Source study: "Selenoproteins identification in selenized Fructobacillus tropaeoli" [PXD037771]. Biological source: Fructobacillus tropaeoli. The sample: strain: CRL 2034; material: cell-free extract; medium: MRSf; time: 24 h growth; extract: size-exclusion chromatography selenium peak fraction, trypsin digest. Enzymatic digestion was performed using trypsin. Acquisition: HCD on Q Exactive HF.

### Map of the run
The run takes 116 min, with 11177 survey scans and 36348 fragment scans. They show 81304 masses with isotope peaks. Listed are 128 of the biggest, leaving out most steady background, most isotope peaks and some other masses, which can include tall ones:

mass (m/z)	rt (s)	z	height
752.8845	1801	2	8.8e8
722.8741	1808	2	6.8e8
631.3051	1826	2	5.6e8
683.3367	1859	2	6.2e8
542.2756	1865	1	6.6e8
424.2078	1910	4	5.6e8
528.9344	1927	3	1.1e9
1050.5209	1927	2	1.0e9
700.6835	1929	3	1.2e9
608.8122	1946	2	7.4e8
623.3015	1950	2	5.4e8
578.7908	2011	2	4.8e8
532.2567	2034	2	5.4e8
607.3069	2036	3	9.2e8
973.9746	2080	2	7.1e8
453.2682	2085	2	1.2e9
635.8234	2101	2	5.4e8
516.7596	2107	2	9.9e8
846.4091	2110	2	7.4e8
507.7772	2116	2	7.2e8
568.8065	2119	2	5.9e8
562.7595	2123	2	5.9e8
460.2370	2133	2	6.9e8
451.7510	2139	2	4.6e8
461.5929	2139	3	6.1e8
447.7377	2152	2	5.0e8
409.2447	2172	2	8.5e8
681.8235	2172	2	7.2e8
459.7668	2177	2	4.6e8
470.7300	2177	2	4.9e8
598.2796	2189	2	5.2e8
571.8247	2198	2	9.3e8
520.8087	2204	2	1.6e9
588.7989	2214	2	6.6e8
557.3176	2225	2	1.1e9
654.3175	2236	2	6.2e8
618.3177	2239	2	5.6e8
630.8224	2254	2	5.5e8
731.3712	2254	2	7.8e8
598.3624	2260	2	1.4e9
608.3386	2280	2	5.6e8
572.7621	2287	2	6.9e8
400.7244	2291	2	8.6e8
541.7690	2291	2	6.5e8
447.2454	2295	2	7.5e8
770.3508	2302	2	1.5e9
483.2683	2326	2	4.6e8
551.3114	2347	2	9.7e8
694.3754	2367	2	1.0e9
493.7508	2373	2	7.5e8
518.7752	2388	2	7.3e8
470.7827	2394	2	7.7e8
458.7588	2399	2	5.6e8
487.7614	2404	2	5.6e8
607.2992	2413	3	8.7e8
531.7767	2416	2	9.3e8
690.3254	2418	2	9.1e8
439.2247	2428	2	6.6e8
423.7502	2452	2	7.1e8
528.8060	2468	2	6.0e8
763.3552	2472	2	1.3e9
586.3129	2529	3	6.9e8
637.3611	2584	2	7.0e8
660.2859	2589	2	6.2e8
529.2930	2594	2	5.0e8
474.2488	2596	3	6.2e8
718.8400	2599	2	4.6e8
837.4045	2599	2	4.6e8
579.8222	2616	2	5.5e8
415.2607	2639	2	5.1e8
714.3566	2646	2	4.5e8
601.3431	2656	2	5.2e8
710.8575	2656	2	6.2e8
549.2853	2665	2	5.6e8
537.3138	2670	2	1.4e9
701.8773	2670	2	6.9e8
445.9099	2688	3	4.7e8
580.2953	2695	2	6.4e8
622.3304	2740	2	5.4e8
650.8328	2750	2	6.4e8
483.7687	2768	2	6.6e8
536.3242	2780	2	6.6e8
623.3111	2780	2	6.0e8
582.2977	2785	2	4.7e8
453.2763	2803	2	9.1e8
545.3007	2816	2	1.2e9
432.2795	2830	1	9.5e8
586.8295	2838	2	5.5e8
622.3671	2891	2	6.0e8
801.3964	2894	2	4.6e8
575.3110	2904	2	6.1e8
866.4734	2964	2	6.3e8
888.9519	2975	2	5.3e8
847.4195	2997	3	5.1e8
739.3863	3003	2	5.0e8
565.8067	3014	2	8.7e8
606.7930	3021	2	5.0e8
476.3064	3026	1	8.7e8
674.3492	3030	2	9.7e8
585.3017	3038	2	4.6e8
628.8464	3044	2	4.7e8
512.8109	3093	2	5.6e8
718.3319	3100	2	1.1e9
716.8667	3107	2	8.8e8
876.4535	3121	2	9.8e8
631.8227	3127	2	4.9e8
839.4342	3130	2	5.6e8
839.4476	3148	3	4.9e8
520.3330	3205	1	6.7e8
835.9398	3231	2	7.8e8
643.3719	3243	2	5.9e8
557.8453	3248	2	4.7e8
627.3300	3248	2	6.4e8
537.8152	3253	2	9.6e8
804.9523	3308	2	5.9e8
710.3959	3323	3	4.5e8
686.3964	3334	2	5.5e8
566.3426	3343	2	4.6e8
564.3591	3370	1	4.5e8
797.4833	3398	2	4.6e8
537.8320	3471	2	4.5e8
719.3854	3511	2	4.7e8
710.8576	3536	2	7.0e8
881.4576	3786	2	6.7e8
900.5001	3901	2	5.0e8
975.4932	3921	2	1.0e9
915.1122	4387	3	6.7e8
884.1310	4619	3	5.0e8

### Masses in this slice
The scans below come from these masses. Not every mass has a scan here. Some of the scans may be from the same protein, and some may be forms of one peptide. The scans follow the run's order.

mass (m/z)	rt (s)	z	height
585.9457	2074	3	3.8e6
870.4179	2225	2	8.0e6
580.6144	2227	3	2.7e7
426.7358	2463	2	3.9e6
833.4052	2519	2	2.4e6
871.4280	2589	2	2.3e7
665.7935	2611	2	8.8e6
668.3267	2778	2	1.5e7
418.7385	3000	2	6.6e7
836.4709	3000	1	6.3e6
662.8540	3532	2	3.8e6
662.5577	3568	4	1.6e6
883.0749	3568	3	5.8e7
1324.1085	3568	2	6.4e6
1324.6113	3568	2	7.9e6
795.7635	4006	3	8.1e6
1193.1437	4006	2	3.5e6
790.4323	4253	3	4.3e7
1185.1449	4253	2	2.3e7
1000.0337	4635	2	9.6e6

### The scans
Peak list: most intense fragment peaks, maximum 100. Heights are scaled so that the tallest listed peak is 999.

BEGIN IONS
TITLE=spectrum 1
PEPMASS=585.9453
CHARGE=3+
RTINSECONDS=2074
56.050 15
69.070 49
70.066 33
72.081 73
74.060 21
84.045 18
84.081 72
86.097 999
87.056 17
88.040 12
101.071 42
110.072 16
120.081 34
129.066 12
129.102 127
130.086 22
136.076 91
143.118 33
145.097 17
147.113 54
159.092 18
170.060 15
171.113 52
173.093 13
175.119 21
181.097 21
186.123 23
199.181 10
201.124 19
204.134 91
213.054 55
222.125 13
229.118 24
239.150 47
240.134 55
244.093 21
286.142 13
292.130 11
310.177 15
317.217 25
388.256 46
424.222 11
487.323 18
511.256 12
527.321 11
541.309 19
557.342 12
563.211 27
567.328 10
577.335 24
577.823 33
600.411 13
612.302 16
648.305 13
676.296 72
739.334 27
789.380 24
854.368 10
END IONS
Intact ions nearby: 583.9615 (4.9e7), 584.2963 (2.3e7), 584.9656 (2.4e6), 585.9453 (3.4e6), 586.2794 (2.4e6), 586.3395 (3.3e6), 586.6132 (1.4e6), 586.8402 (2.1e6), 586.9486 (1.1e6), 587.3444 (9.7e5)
Explained peaks: 74.060 = y1++, 84.081 = imm K-NH3, 86.097 = imm L/I, 87.056 = imm N, 88.040 = imm D, 129.102 = y1-H2O+, 130.086 = y1-NH3+, 136.076 = imm Y, 147.113 = y1+, 186.123 = internal KG, 201.124 = internal DI-CO, 229.118 = internal DI, 286.142 = internal GDI, 310.177 = y2+, 424.222 = y3+, 511.256 = y4+, 563.211 = b5+, 612.302 = b6-CH4SO+, 648.305 = a6+, 676.296 = b6+, 739.334 = y7+, 789.380 = b7+, 854.368 = y8+
Best hit: M[+15.9949]DKGDIIIDGGNSNYK
Conf.: 99%
Likely also present: QKGEELVALGK, charge 2, m/z 586.34; its peaks: 204.134 = y2+, 317.217 = y3+, 388.256 = y4+, 487.323 = y5+, 600.411 = y6+

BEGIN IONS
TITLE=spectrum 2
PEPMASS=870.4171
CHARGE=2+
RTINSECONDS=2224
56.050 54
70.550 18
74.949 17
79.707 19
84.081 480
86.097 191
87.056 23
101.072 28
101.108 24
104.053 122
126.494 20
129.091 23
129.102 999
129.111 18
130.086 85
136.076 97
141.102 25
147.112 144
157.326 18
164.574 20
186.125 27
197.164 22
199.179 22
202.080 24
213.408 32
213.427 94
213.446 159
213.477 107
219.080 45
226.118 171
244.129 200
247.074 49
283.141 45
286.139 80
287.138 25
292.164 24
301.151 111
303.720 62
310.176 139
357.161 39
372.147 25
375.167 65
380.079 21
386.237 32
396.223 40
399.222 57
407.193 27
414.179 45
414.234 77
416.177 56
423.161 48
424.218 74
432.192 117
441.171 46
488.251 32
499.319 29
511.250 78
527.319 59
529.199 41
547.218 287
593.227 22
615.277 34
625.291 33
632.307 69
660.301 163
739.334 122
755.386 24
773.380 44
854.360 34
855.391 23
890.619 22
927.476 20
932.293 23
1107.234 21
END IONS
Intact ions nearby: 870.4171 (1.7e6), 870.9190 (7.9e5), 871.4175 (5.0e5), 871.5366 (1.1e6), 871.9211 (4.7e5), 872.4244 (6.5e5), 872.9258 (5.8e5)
Against scan 1, this peptide measures about 15.99 Da lighter. Shared peaks include scan 1's y1+, y2+, y3+, y4+, y7+ and y8+. Shifted by that mass: that scan's b5+ to 547.218, b6+ to 660.301, b7+ to 773.380.
Explained peaks: 84.081 = imm K-NH3, 86.097 = imm L/I, 87.056 = imm N, 101.108 = imm K, 104.053 = imm M, 129.102 = y1-H2O+, 130.086 = y1-NH3+, 136.076 = imm Y, 147.112 = y1+, 219.080 = a2+, 247.074 = b2+, 286.139 = internal GDI, 292.164 = y2-H2O+, 301.151 = internal DKG, 310.176 = y2+, 357.161 = b3-H2O+, 375.167 = b3+, 399.222 = internal GDII, 407.193 = y3-NH3+, 414.179 = b4-H2O+, 414.234 = internal KGDI, 416.177 = internal DKGD, 424.218 = y3+, 432.192 = b4+, 511.250 = y4+, 547.218 = b5+, 625.291 = y5+, 632.307 = a6+, 660.301 = b6+, 739.334 = y7+, 773.380 = b7+, 854.360 = y8+
Best hit: MDKGDIIIDGGNSNYK
Conf.: 99%

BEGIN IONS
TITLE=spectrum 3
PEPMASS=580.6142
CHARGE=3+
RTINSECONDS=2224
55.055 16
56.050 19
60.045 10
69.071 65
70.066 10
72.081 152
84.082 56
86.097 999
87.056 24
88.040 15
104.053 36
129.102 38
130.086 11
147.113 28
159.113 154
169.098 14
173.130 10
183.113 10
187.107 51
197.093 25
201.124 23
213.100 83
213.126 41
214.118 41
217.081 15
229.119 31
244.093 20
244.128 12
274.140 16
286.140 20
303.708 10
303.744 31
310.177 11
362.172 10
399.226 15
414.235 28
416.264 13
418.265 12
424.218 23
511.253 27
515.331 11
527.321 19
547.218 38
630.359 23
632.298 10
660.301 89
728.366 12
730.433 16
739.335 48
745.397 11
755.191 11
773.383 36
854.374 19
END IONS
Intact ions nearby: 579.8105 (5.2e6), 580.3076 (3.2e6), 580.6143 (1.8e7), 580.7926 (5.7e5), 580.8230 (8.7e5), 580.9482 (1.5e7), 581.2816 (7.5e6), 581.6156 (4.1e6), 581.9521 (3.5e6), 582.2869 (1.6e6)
Same neutral mass as scan 2, at another charge and at about the same time. Shared peaks include that scan's b6+, b7+, y1+, y2+, y3+, y4+, y7+ and y8+.
Explained peaks: 60.045 = imm S, 84.082 = imm K-NH3, 86.097 = imm L/I, 87.056 = imm N, 88.040 = imm D, 104.053 = imm M, 129.102 = y1-H2O+, 130.086 = y1-NH3+, 147.113 = y1+, 201.124 = internal DI-CO, 229.119 = internal DI, 244.128 = internal DK, 286.140 = internal GDI, 310.177 = y2+, 399.226 = internal GDII, 414.235 = internal KGDI, 424.218 = y3+, 511.253 = y4+, 547.218 = b5+, 660.301 = b6+, 739.335 = y7+, 773.383 = b7+, 854.374 = y8+
Best hit: MDKGDIIIDGGNSNYK
Conf.: 99%

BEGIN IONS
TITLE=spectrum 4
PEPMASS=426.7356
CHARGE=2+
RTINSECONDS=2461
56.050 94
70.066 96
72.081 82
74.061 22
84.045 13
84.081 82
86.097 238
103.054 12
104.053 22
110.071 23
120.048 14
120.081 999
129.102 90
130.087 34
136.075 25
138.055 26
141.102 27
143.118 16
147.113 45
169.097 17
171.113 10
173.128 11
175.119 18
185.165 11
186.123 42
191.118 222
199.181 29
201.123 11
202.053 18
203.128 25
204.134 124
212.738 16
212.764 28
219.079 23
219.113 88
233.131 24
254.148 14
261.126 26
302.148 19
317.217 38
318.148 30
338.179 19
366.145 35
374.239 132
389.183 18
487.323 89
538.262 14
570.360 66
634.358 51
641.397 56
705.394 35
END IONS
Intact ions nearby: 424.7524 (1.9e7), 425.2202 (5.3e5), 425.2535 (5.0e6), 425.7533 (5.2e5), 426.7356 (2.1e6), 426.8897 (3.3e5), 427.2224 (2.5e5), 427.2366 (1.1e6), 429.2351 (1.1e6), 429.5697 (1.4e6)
Explained peaks: 84.081 = imm K-NH3, 86.097 = imm L/I, 104.053 = imm M, 120.081 = imm F, 129.102 = y1-H2O+, 130.087 = y1-NH3+, 143.118 = internal IG-CO, 147.113 = y1+, 171.113 = internal IG, 186.123 = y2-H2O+, 191.118 = a2+, 204.134 = y2+, 219.079 = internal AM[+15.9949], 219.113 = b2+, 233.131 = internal M[+15.9949]I-CO, 261.126 = internal M[+15.9949]I, 302.148 = b3-CH4SO+, 317.217 = y3+, 318.148 = internal M[+15.9949]IG, 366.145 = b3+, 374.239 = y4+, 389.183 = internal AM[+15.9949]IG, 487.323 = y5+, 570.360 = y6-CH4SO+, 634.358 = y6+, 641.397 = y7-CH4SO+, 705.394 = y7+
Best hit: FAM[+15.9949]IGLGK
Conf.: 99%

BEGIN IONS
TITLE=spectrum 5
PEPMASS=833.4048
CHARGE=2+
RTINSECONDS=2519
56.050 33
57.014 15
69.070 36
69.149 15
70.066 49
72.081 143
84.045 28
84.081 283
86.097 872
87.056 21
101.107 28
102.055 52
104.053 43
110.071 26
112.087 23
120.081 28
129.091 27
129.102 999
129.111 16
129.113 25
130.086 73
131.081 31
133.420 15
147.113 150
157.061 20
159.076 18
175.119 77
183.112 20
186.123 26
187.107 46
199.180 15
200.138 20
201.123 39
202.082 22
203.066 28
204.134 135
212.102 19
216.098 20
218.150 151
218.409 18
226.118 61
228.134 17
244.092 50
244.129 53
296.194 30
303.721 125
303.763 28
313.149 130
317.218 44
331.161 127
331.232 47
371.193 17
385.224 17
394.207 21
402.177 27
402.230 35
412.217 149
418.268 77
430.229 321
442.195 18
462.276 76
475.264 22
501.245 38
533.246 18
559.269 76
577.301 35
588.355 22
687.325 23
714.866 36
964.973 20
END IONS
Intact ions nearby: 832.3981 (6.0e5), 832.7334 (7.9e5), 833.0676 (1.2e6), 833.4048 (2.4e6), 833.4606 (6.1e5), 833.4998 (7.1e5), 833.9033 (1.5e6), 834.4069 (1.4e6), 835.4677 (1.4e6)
Explained peaks: 72.081 = imm V, 84.045 = imm E-H2O, 84.081 = imm K-NH3, 86.097 = imm L/I, 101.107 = imm K, 102.055 = imm E, 104.053 = imm M, 129.102 = y1-H2O+, 130.086 = y1-NH3+, 131.081 = internal AS-CO, 147.113 = y1+, 159.076 = internal AS, 200.138 = y2-H2O+, 201.123 = y2-NH3+, 203.066 = b2+, 216.098 = internal GAS, 218.150 = y2+, 244.129 = internal DK, 313.149 = b3-H2O+, 331.161 = b3+, 331.232 = y3+, 412.217 = b4-H2O+, 430.229 = b4+, 462.276 = y4+, 559.269 = b5+, 577.301 = y5+, 687.325 = b7+
Best hit: SDKVEGASSIDDMLAK
Conf.: 99%

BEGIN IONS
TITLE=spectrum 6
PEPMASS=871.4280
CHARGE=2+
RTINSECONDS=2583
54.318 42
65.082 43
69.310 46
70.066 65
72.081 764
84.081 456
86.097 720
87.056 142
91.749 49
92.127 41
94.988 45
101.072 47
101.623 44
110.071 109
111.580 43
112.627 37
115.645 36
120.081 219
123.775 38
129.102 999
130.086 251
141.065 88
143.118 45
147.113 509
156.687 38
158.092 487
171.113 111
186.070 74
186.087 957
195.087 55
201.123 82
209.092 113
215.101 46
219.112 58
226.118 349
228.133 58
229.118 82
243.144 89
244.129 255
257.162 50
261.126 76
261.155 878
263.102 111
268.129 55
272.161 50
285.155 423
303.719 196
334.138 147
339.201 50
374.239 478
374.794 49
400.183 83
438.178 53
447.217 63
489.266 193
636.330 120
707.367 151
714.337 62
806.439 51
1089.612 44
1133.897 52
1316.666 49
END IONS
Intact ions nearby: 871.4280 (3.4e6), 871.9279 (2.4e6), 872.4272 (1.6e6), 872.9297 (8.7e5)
Explained peaks: 72.081 = imm V, 84.081 = imm K-NH3, 86.097 = imm L/I, 87.056 = a1+, 110.071 = imm H, 120.081 = imm F, 129.102 = y1-H2O+, 130.086 = y1-NH3+, 143.118 = internal AV-CO, 147.113 = y1+, 158.092 = a2+, 171.113 = internal AV, 186.087 = b2+, 195.087 = internal GH, 201.123 = internal EV-CO, 215.101 = internal VD, 219.112 = internal AF, 228.133 = internal LN, 229.118 = internal EV, 243.144 = y2-H2O+, 244.129 = y2-NH3+, 257.162 = a3+, 261.155 = y2+, 263.102 = internal FD, 268.129 = b3-NH3+, 285.155 = b3+, 334.138 = internal AFD, 374.239 = y3+, 400.183 = b4+, 489.266 = y4+, 636.330 = y5+, 707.367 = y6+, 806.439 = y7+
Best hit: NAVDNGHEVVAFDLNK
Conf.: 99%

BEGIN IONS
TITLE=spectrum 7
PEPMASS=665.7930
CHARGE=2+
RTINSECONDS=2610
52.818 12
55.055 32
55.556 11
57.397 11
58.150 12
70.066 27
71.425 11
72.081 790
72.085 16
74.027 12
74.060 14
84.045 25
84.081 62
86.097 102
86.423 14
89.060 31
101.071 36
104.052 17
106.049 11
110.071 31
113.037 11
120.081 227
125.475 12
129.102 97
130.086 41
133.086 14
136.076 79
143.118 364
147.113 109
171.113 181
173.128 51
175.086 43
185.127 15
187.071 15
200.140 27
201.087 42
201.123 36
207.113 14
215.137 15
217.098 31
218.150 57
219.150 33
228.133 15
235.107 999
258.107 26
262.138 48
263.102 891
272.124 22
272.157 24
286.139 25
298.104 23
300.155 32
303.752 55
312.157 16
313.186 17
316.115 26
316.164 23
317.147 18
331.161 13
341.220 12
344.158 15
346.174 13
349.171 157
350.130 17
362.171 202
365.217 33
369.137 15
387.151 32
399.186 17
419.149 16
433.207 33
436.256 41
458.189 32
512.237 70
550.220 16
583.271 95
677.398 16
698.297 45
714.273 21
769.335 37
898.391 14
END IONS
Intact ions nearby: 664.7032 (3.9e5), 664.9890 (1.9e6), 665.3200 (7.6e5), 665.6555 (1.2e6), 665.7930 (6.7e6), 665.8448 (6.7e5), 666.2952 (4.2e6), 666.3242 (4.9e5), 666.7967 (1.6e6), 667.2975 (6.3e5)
Explained peaks: 72.081 = imm V, 84.045 = imm E-H2O, 84.081 = imm K-NH3, 120.081 = imm F, 129.102 = y1-H2O+, 130.086 = y1-NH3+, 136.076 = imm Y, 143.118 = internal VA-CO, 147.113 = y1+, 171.113 = internal VA, 187.071 = internal AD, 201.087 = internal AE, 235.107 = a2+, 258.107 = internal ADA, 262.138 = y2+, 263.102 = b2+, 272.124 = internal AEA, 298.104 = internal EAD-H2O, 300.155 = internal VAE, 316.115 = internal EAD, 331.161 = y3-H2O+, 344.158 = b3-H2O+, 349.171 = y3+, 362.171 = b3+, 387.151 = internal AEAD, 433.207 = b4+, 512.237 = y4+, 583.271 = y5+, 698.297 = y6+, 769.335 = y7+
Best hit: DFVAEADAYSDK
Conf.: 99%

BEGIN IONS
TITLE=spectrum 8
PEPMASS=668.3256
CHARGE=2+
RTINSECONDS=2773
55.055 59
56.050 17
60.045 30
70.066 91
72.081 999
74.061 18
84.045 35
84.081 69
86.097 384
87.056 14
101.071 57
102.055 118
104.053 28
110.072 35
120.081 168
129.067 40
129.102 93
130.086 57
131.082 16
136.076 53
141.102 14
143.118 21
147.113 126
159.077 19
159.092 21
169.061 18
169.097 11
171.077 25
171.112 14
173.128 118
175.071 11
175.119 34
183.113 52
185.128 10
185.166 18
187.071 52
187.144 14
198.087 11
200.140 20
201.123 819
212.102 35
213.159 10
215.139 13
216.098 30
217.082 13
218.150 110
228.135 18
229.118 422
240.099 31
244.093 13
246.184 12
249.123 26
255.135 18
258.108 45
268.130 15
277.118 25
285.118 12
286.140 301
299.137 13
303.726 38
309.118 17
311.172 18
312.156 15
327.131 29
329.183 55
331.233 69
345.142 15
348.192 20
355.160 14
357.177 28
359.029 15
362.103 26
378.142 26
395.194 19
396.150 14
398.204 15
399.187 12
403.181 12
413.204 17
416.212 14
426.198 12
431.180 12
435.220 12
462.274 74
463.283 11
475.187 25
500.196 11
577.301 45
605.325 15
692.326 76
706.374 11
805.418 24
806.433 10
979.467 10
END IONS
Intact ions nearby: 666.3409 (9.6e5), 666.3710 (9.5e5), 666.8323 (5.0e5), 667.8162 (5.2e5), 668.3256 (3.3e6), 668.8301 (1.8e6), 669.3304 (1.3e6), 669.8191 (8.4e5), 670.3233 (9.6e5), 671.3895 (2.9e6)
Against scan 5, this peptide measures about 330.16 Da lighter. Recurring here: scan 5's y1+, y2+, y3+, y4+ and y5+.
Explained peaks: 60.045 = imm S, 72.081 = imm V, 84.045 = imm E-H2O, 84.081 = imm K-NH3, 86.097 = imm L/I, 101.071 = internal GA-CO, 102.055 = imm E, 104.053 = imm M, 129.067 = internal GA, 129.102 = y1-H2O+, 130.086 = y1-NH3+, 131.082 = internal AS-CO, 147.113 = y1+, 159.077 = internal AS, 169.061 = internal EG-H2O, 175.071 = internal SS, 185.128 = internal LA, 187.071 = internal EG, 198.087 = internal GAS-H2O, 200.140 = y2-H2O+, 201.123 = a2+, 216.098 = internal GAS, 218.150 = y2+, 229.118 = b2+, 240.099 = internal EGA-H2O, 258.108 = internal EGA, 268.130 = b3-H2O+, 286.140 = b3+, 329.183 = a4+, 331.233 = y3+, 345.142 = internal EGAS, 357.177 = b4+, 362.103 = internal DDM, 403.181 = internal SSID, 426.198 = b5-H2O+, 431.180 = internal SIDD, 462.274 = y4+, 475.187 = internal IDDM, 577.301 = y5+, 692.326 = y6+, 805.418 = y7+, 979.467 = y9+
Best hit: VEGASSIDDMLAK
Conf.: 99%

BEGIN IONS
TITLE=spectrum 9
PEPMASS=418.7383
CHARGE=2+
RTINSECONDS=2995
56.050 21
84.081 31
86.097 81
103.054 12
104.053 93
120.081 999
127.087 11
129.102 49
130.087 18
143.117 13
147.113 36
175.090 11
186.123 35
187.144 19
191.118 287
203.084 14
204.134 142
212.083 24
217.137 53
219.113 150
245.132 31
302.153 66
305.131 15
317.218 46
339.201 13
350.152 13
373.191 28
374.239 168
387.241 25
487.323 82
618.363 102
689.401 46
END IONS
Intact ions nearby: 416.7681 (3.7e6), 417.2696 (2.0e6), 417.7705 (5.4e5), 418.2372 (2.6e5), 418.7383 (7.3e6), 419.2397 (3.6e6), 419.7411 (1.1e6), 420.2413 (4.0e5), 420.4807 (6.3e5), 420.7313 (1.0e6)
Relative to scan 4, the neutral mass is about 15.99 Da lighter. Shared peaks include scan 4's b2+, y1+, y2+, y3+, y4+ and y5+. Shifted by that mass: scan 4's b3+ to 350.152, y6+ to 618.363, y7+ to 689.401.
Explained peaks: 84.081 = imm K-NH3, 86.097 = imm L/I, 104.053 = imm M, 120.081 = imm F, 129.102 = y1-H2O+, 130.087 = y1-NH3+, 147.113 = y1+, 175.090 = internal AM-CO, 186.123 = y2-H2O+, 191.118 = a2+, 203.084 = internal AM, 204.134 = y2+, 217.137 = internal MI-CO, 219.113 = b2+, 245.132 = internal MI, 302.153 = internal MIG, 317.218 = y3+, 350.152 = b3+, 373.191 = internal AMIG, 374.239 = y4+, 487.323 = y5+, 618.363 = y6+, 689.401 = y7+
Best hit: FAMIGLGK
Conf.: 99%

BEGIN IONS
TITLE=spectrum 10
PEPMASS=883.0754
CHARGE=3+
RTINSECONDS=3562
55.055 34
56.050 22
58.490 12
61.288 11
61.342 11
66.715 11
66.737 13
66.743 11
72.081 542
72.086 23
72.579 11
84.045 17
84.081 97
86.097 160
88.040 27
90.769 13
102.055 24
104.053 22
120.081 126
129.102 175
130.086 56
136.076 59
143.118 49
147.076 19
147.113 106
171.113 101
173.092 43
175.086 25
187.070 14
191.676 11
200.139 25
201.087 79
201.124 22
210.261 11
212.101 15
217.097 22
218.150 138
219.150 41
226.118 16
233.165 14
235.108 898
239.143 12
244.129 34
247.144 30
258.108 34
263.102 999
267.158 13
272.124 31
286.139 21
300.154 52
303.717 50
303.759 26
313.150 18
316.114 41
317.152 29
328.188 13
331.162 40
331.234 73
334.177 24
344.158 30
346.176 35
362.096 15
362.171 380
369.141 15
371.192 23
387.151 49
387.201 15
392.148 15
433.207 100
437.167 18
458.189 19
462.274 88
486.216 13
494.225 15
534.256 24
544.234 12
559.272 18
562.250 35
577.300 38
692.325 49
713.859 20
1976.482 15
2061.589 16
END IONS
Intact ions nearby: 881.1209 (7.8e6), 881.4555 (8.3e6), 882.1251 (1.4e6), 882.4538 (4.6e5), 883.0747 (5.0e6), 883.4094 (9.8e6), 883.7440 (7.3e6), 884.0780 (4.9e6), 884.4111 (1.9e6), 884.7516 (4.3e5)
Against scan 5, the neutral mass is about 981.41 Da heavier. Shared peaks include scan 5's y1+, y2+, y3+, y4+ and y5+.
Explained peaks: 72.081 = imm V, 84.045 = imm E-H2O, 84.081 = imm K-NH3, 86.097 = imm L/I, 88.040 = a1+, 102.055 = imm E, 104.053 = imm M, 120.081 = imm F, 129.102 = y1-H2O+, 130.086 = y1-NH3+, 136.076 = imm Y, 143.118 = internal VA-CO, 147.113 = y1+, 171.113 = internal VA, 173.092 = internal AE-CO, 187.070 = internal AD, 200.139 = y2-H2O+, 201.087 = internal AE, 201.124 = y2-NH3+, 218.150 = y2+, 219.150 = internal FV-CO, 235.108 = a2+, 244.129 = internal DK, 247.144 = internal FV, 258.108 = internal ADA, 263.102 = b2+, 272.124 = internal AEA, 286.139 = internal VEG, 300.154 = internal VAE, 313.150 = internal SDK-H2O, 316.114 = internal EAD, 331.162 = internal SDK, 331.234 = y3+, 334.177 = a3+, 344.158 = b3-H2O+, 362.171 = b3+, 371.192 = internal VAEA, 387.151 = internal AEAD, 433.207 = b4+, 437.167 = internal DAYS, 462.274 = y4+, 494.225 = internal YSDK, 534.256 = a5+, 544.234 = b5-H2O+, 562.250 = b5+, 577.300 = y5+, 692.325 = y6+
Best hit: DFVAEADAYSDKVEGASSIDDMLAK
Conf.: 90%

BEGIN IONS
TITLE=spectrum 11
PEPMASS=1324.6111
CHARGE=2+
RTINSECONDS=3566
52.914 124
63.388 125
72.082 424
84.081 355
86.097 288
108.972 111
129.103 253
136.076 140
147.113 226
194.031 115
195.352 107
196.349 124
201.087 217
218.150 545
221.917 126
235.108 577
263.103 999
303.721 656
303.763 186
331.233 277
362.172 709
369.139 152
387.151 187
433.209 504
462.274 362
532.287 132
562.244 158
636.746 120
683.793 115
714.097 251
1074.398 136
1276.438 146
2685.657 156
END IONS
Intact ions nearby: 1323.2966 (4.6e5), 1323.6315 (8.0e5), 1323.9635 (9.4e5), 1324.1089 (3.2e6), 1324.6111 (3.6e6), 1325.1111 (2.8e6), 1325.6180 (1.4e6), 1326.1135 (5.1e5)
Explained peaks: 72.082 = imm V, 84.081 = imm K-NH3, 86.097 = imm L/I, 129.103 = y1-H2O+, 136.076 = imm Y, 147.113 = y1+, 201.087 = internal AE, 218.150 = y2+, 235.108 = a2+, 263.103 = b2+, 331.233 = y3+, 362.172 = b3+, 387.151 = internal AEAD, 433.209 = b4+, 462.274 = y4+
Best hit: DFVAEADAYSDKVEGASSIDDMLAK selected as M+1
Conf.: 90%

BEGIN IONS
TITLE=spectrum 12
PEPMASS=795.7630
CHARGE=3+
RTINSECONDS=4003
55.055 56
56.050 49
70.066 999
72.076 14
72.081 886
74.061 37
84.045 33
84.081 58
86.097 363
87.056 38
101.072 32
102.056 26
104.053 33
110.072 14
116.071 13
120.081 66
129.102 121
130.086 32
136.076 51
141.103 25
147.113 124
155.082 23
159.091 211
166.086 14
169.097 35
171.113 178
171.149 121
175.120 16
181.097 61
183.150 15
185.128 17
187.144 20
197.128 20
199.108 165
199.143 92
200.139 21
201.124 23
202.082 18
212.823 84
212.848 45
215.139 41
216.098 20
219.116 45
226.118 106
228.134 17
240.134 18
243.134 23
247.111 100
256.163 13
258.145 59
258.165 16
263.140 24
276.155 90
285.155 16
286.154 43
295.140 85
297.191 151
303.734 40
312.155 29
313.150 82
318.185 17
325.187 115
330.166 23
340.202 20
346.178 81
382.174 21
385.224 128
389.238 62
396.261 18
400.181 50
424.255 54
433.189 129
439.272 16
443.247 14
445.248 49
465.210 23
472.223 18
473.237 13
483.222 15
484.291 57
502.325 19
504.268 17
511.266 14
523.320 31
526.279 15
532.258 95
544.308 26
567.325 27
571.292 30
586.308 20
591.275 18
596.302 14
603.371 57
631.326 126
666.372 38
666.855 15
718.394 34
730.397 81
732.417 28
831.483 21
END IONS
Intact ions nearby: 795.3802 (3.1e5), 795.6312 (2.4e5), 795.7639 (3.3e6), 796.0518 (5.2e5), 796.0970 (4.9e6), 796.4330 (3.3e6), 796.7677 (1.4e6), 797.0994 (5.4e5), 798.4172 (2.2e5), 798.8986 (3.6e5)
Explained peaks: 70.066 = imm P, 72.081 = imm V, 74.061 = y1++, 84.045 = imm E-H2O, 84.081 = imm K-NH3, 86.097 = imm L/I, 87.056 = imm N, 102.056 = imm E, 104.053 = imm M, 129.102 = y1-H2O+, 130.086 = y1-NH3+, 141.103 = internal PA-CO, 147.113 = y1+, 159.091 = imm W, 169.097 = internal PA, 171.113 = internal PT-CO, 171.149 = a2+, 181.097 = internal PT-H2O, 187.144 = internal TI-CO, 197.128 = internal VP, 199.108 = internal PT, 199.143 = b2+, 202.082 = internal NS, 215.139 = internal TI, 216.098 = internal TN, 219.116 = internal VM[+15.9949]-CO, 226.118 = internal PAG, 228.134 = internal AGV, 243.134 = internal IE, 247.111 = internal VM[+15.9949], 258.145 = y2-H2O+, 276.155 = y2+, 286.154 = internal VW, 295.140 = internal PTN-H2O, 312.155 = internal TID-H2O, 313.150 = internal PTN, 325.187 = internal VPAG, 330.166 = internal TID, 346.178 = internal VM[+15.9949]V, 385.224 = b3+, 389.238 = y3+, 400.181 = internal PTNS, 433.189 = internal WVM[+15.9949], 443.247 = internal IDTL, 484.291 = b4+, 502.325 = y4+, 532.258 = internal VWVM[+15.9949], 567.325 = b5-CH4SO+, 603.371 = y5+, 631.326 = b5+, 718.394 = y6+, 730.397 = b6+, 831.483 = y7+
Best hit: VVWVM[+15.9949]VPAGVPTNSTIDTLIEK
Conf.: 99%

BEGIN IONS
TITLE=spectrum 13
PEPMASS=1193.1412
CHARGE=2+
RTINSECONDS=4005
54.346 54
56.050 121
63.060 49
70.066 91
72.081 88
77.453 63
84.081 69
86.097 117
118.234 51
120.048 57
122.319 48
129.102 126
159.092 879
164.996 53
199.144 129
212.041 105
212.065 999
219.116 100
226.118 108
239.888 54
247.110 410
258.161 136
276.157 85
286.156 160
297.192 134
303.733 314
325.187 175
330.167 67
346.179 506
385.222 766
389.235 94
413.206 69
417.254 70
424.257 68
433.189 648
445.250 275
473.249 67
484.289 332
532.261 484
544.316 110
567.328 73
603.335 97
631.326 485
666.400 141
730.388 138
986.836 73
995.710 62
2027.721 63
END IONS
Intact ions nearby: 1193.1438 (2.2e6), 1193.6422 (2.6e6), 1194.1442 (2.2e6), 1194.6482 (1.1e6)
The same neutral mass as scan 12, at another charge and at about the same time. Shared peaks include that scan's b2+, b3+, b4+, b5+, b6+, y2+ and y3+.
Explained peaks: 70.066 = imm P, 72.081 = imm V, 84.081 = imm K-NH3, 86.097 = imm L/I, 129.102 = y1-H2O+, 159.092 = imm W, 199.144 = b2+, 226.118 = internal PAG, 276.157 = y2+, 325.187 = internal VPAG, 330.167 = internal TID, 346.179 = internal VM[+15.9949]V, 385.222 = b3+, 389.235 = y3+, 433.189 = internal WVM[+15.9949], 484.289 = b4+, 532.261 = internal VWVM[+15.9949], 567.328 = b5-CH4SO+, 631.326 = b5+, 666.400 = b6-CH4SO+, 730.388 = b6+
Best hit: VVWVM[+15.9949]VPAGVPTNSTIDTLIEK
Conf.: 90%

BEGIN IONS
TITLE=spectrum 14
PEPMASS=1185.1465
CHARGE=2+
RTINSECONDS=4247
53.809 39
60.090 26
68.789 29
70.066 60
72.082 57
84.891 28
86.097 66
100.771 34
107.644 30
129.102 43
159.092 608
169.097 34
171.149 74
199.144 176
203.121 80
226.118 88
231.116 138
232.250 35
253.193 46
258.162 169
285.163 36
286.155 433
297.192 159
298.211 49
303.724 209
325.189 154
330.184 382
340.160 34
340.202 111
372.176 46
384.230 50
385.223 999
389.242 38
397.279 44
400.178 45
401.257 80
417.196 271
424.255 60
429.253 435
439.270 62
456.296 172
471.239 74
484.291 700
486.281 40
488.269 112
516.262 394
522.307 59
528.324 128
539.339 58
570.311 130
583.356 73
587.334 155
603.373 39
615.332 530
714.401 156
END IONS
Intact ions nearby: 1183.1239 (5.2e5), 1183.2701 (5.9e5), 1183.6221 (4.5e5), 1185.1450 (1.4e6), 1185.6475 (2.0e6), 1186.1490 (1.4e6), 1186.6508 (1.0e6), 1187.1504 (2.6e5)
Compared with scan 12, the neutral mass is about 15.99 Da lighter. The peaks in common include that scan's b2+, b3+, b4+, y3+ and y5+. Shifted by that mass: scan 12's b5+ to 615.332, b6+ to 714.401.
Explained peaks: 70.066 = imm P, 72.082 = imm V, 86.097 = imm L/I, 129.102 = y1-H2O+, 159.092 = imm W, 169.097 = internal PA, 171.149 = a2+, 199.144 = b2+, 203.121 = internal VM-CO, 226.118 = internal PAG, 231.116 = internal VM, 258.162 = internal VW-CO, 286.155 = internal VW, 325.189 = internal VPAG, 330.184 = internal VMV, 385.223 = b3+, 389.242 = y3+, 417.196 = internal WVM, 456.296 = a4+, 484.291 = b4+, 516.262 = internal VWVM, 587.334 = a5+, 603.373 = y5+, 615.332 = b5+, 714.401 = b6+
Best hit: VVWVMVPAGVPTNSTIDTLIEK
Conf.: 90%

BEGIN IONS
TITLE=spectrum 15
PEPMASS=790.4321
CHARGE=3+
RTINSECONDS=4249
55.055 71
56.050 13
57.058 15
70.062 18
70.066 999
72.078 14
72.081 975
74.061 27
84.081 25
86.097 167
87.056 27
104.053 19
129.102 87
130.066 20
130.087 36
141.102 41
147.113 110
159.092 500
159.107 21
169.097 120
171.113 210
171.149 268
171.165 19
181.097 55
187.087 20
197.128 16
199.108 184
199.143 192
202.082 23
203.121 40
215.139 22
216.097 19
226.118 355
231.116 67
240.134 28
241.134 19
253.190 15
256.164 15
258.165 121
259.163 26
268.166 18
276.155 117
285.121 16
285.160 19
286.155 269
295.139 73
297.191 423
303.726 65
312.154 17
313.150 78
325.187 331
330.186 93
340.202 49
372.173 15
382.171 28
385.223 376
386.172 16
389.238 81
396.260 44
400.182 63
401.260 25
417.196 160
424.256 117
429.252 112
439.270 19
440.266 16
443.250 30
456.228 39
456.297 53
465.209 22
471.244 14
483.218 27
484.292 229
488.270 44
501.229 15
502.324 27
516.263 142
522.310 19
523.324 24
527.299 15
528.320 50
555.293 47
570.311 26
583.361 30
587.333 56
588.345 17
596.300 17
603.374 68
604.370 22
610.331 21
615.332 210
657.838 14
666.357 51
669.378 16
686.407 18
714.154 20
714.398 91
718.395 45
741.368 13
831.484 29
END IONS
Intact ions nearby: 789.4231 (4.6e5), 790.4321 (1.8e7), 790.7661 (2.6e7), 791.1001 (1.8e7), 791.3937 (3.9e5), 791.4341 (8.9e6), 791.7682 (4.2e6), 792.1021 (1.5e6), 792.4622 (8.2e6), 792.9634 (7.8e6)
The same neutral mass as scan 14, in a different charge state and at about the same time. Shared peaks include that scan's b2+, b3+, b4+, b5+, b6+, y3+ and y5+.
Explained peaks: 70.066 = imm P, 72.081 = imm V, 74.061 = y1++, 84.081 = imm K-NH3, 86.097 = imm L/I, 87.056 = imm N, 104.053 = imm M, 129.102 = y1-H2O+, 130.066 = y2-NH3++, 130.087 = y1-NH3+, 141.102 = internal PA-CO, 147.113 = y1+, 159.092 = imm W, 169.097 = internal PA, 171.113 = internal PT-CO, 171.149 = a2+, 181.097 = internal PT-H2O, 197.128 = internal VP, 199.108 = internal PT, 199.143 = b2+, 202.082 = internal NS, 203.121 = internal VM-CO, 215.139 = internal TI, 216.097 = internal TN, 226.118 = internal PAG, 231.116 = internal VM, 268.166 = internal VPA, 276.155 = y2+, 286.155 = internal VW, 295.139 = internal PTN-H2O, 313.150 = internal PTN, 325.187 = internal VPAG, 330.186 = internal VMV, 385.223 = b3+, 389.238 = y3+, 400.182 = internal PTNS, 417.196 = internal WVM, 443.250 = internal IDTL, 456.297 = a4+, 484.292 = b4+, 501.229 = internal PTNST, 502.324 = y4+, 516.263 = internal VWVM, 587.333 = a5+, 603.374 = y5+, 615.332 = b5+, 657.838 = y12-NH3++, 666.357 = y12++, 686.407 = a6+, 714.398 = b6+, 718.395 = y6+, 831.484 = y7+
Best hit: VVWVMVPAGVPTNSTIDTLIEK
Conf.: 99%

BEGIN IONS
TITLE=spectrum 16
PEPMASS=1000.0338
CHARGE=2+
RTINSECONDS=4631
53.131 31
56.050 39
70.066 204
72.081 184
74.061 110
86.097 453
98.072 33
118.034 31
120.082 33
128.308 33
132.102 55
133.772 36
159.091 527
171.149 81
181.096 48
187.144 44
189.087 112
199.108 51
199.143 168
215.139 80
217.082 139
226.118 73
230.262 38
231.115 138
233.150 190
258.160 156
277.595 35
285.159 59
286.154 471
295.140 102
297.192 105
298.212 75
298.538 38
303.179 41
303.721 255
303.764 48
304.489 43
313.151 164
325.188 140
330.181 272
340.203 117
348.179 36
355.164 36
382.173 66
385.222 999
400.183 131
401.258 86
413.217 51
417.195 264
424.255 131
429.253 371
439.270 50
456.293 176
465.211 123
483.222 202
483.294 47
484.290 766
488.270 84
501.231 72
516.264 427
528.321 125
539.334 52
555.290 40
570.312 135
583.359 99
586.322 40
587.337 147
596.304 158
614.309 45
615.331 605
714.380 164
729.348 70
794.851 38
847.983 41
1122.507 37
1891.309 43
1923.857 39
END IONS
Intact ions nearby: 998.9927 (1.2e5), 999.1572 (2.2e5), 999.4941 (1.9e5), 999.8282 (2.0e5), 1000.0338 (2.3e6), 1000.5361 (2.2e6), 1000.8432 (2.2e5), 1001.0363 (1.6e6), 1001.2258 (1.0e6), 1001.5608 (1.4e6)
Against scan 15, this peptide measures about 370.22 Da lighter. The peaks in common include that scan's b2+, b3+, b4+ and b5+. Shifted by that mass: scan 15's y4+ to 132.102 (y1+ here), y5+ to 233.150 (y2+ here), y6+ to 348.179 (y3+ here).
Explained peaks: 70.066 = imm P, 72.081 = imm V, 74.061 = imm T, 86.097 = imm L/I, 132.102 = y1+, 159.091 = imm W, 171.149 = a2+, 199.143 = b2+, 215.139 = y2-H2O+, 226.118 = internal PAG, 233.150 = y2+, 295.140 = internal PTN-H2O, 313.151 = internal PTN, 325.188 = internal VPAG, 330.181 = internal VMV, 348.179 = y3+, 385.222 = b3+, 400.183 = internal PTNS, 417.195 = internal WVM, 456.293 = a4+, 484.290 = b4+, 501.231 = internal PTNST, 516.264 = internal VWVM, 587.337 = a5+, 614.309 = internal PTNSTI, 615.331 = b5+
Best hit: VVWVMVPAGVPTNSTIDTL
Conf.: 55%

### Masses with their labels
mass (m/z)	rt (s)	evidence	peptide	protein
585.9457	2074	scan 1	M[+15.9949]DKGDIIIDGGNSNYK	6-phosphogluconate dehydrogenase (A0A3F3H2I4)
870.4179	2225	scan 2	MDKGDIIIDGGNSNYK	6-phosphogluconate dehydrogenase (A0A3F3H2I4)
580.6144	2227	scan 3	MDKGDIIIDGGNSNYK	6-phosphogluconate dehydrogenase (A0A3F3H2I4)
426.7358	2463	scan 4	FAM[+15.9949]IGLGK	6-phosphogluconate dehydrogenase (A0A3F3H2I4)
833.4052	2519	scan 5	SDKVEGASSIDDMLAK	6-phosphogluconate dehydrogenase (A0A3F3H2I4)
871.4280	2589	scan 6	NAVDNGHEVVAFDLNK	6-phosphogluconate dehydrogenase (A0A3F3H2I4)
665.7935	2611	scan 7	DFVAEADAYSDK	6-phosphogluconate dehydrogenase (A0A3F3H2I4)
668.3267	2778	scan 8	VEGASSIDDMLAK	6-phosphogluconate dehydrogenase (A0A3F3H2I4)
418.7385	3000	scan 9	FAMIGLGK	6-phosphogluconate dehydrogenase (A0A3F3H2I4)
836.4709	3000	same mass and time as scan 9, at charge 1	FAMIGLGK	6-phosphogluconate dehydrogenase (A0A3F3H2I4)
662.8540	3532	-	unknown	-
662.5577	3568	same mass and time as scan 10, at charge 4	DFVAEADAYSDKVEGASSIDDMLAK	6-phosphogluconate dehydrogenase (A0A3F3H2I4)
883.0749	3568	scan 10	DFVAEADAYSDKVEGASSIDDMLAK	6-phosphogluconate dehydrogenase (A0A3F3H2I4)
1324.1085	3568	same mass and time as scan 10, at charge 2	DFVAEADAYSDKVEGASSIDDMLAK	6-phosphogluconate dehydrogenase (A0A3F3H2I4)
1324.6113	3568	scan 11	DFVAEADAYSDKVEGASSIDDMLAK selected as M+1	6-phosphogluconate dehydrogenase (A0A3F3H2I4)
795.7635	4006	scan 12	VVWVM[+15.9949]VPAGVPTNSTIDTLIEK	6-phosphogluconate dehydrogenase (A0A3F3H2I4)
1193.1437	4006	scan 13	VVWVM[+15.9949]VPAGVPTNSTIDTLIEK	6-phosphogluconate dehydrogenase (A0A3F3H2I4)
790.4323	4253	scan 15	VVWVMVPAGVPTNSTIDTLIEK	6-phosphogluconate dehydrogenase (A0A3F3H2I4)
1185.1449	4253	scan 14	VVWVMVPAGVPTNSTIDTLIEK	6-phosphogluconate dehydrogenase (A0A3F3H2I4)
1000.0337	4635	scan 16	VVWVMVPAGVPTNSTIDTL (uncertain)	6-phosphogluconate dehydrogenase (A0A3F3H2I4), if the peptide is right

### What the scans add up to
- Scans 1, 2, 3, 4, 5, 6, 7, 8, 9, 10, 11, 12, 13, 14 and 15: 8 peptides of 6-phosphogluconate dehydrogenase (FTRO_0030920, A0A3F3H2I4). These scans cover residues 3-10, 18-58 and 64-101 of its 302 residues. Scan 16 may belong here too.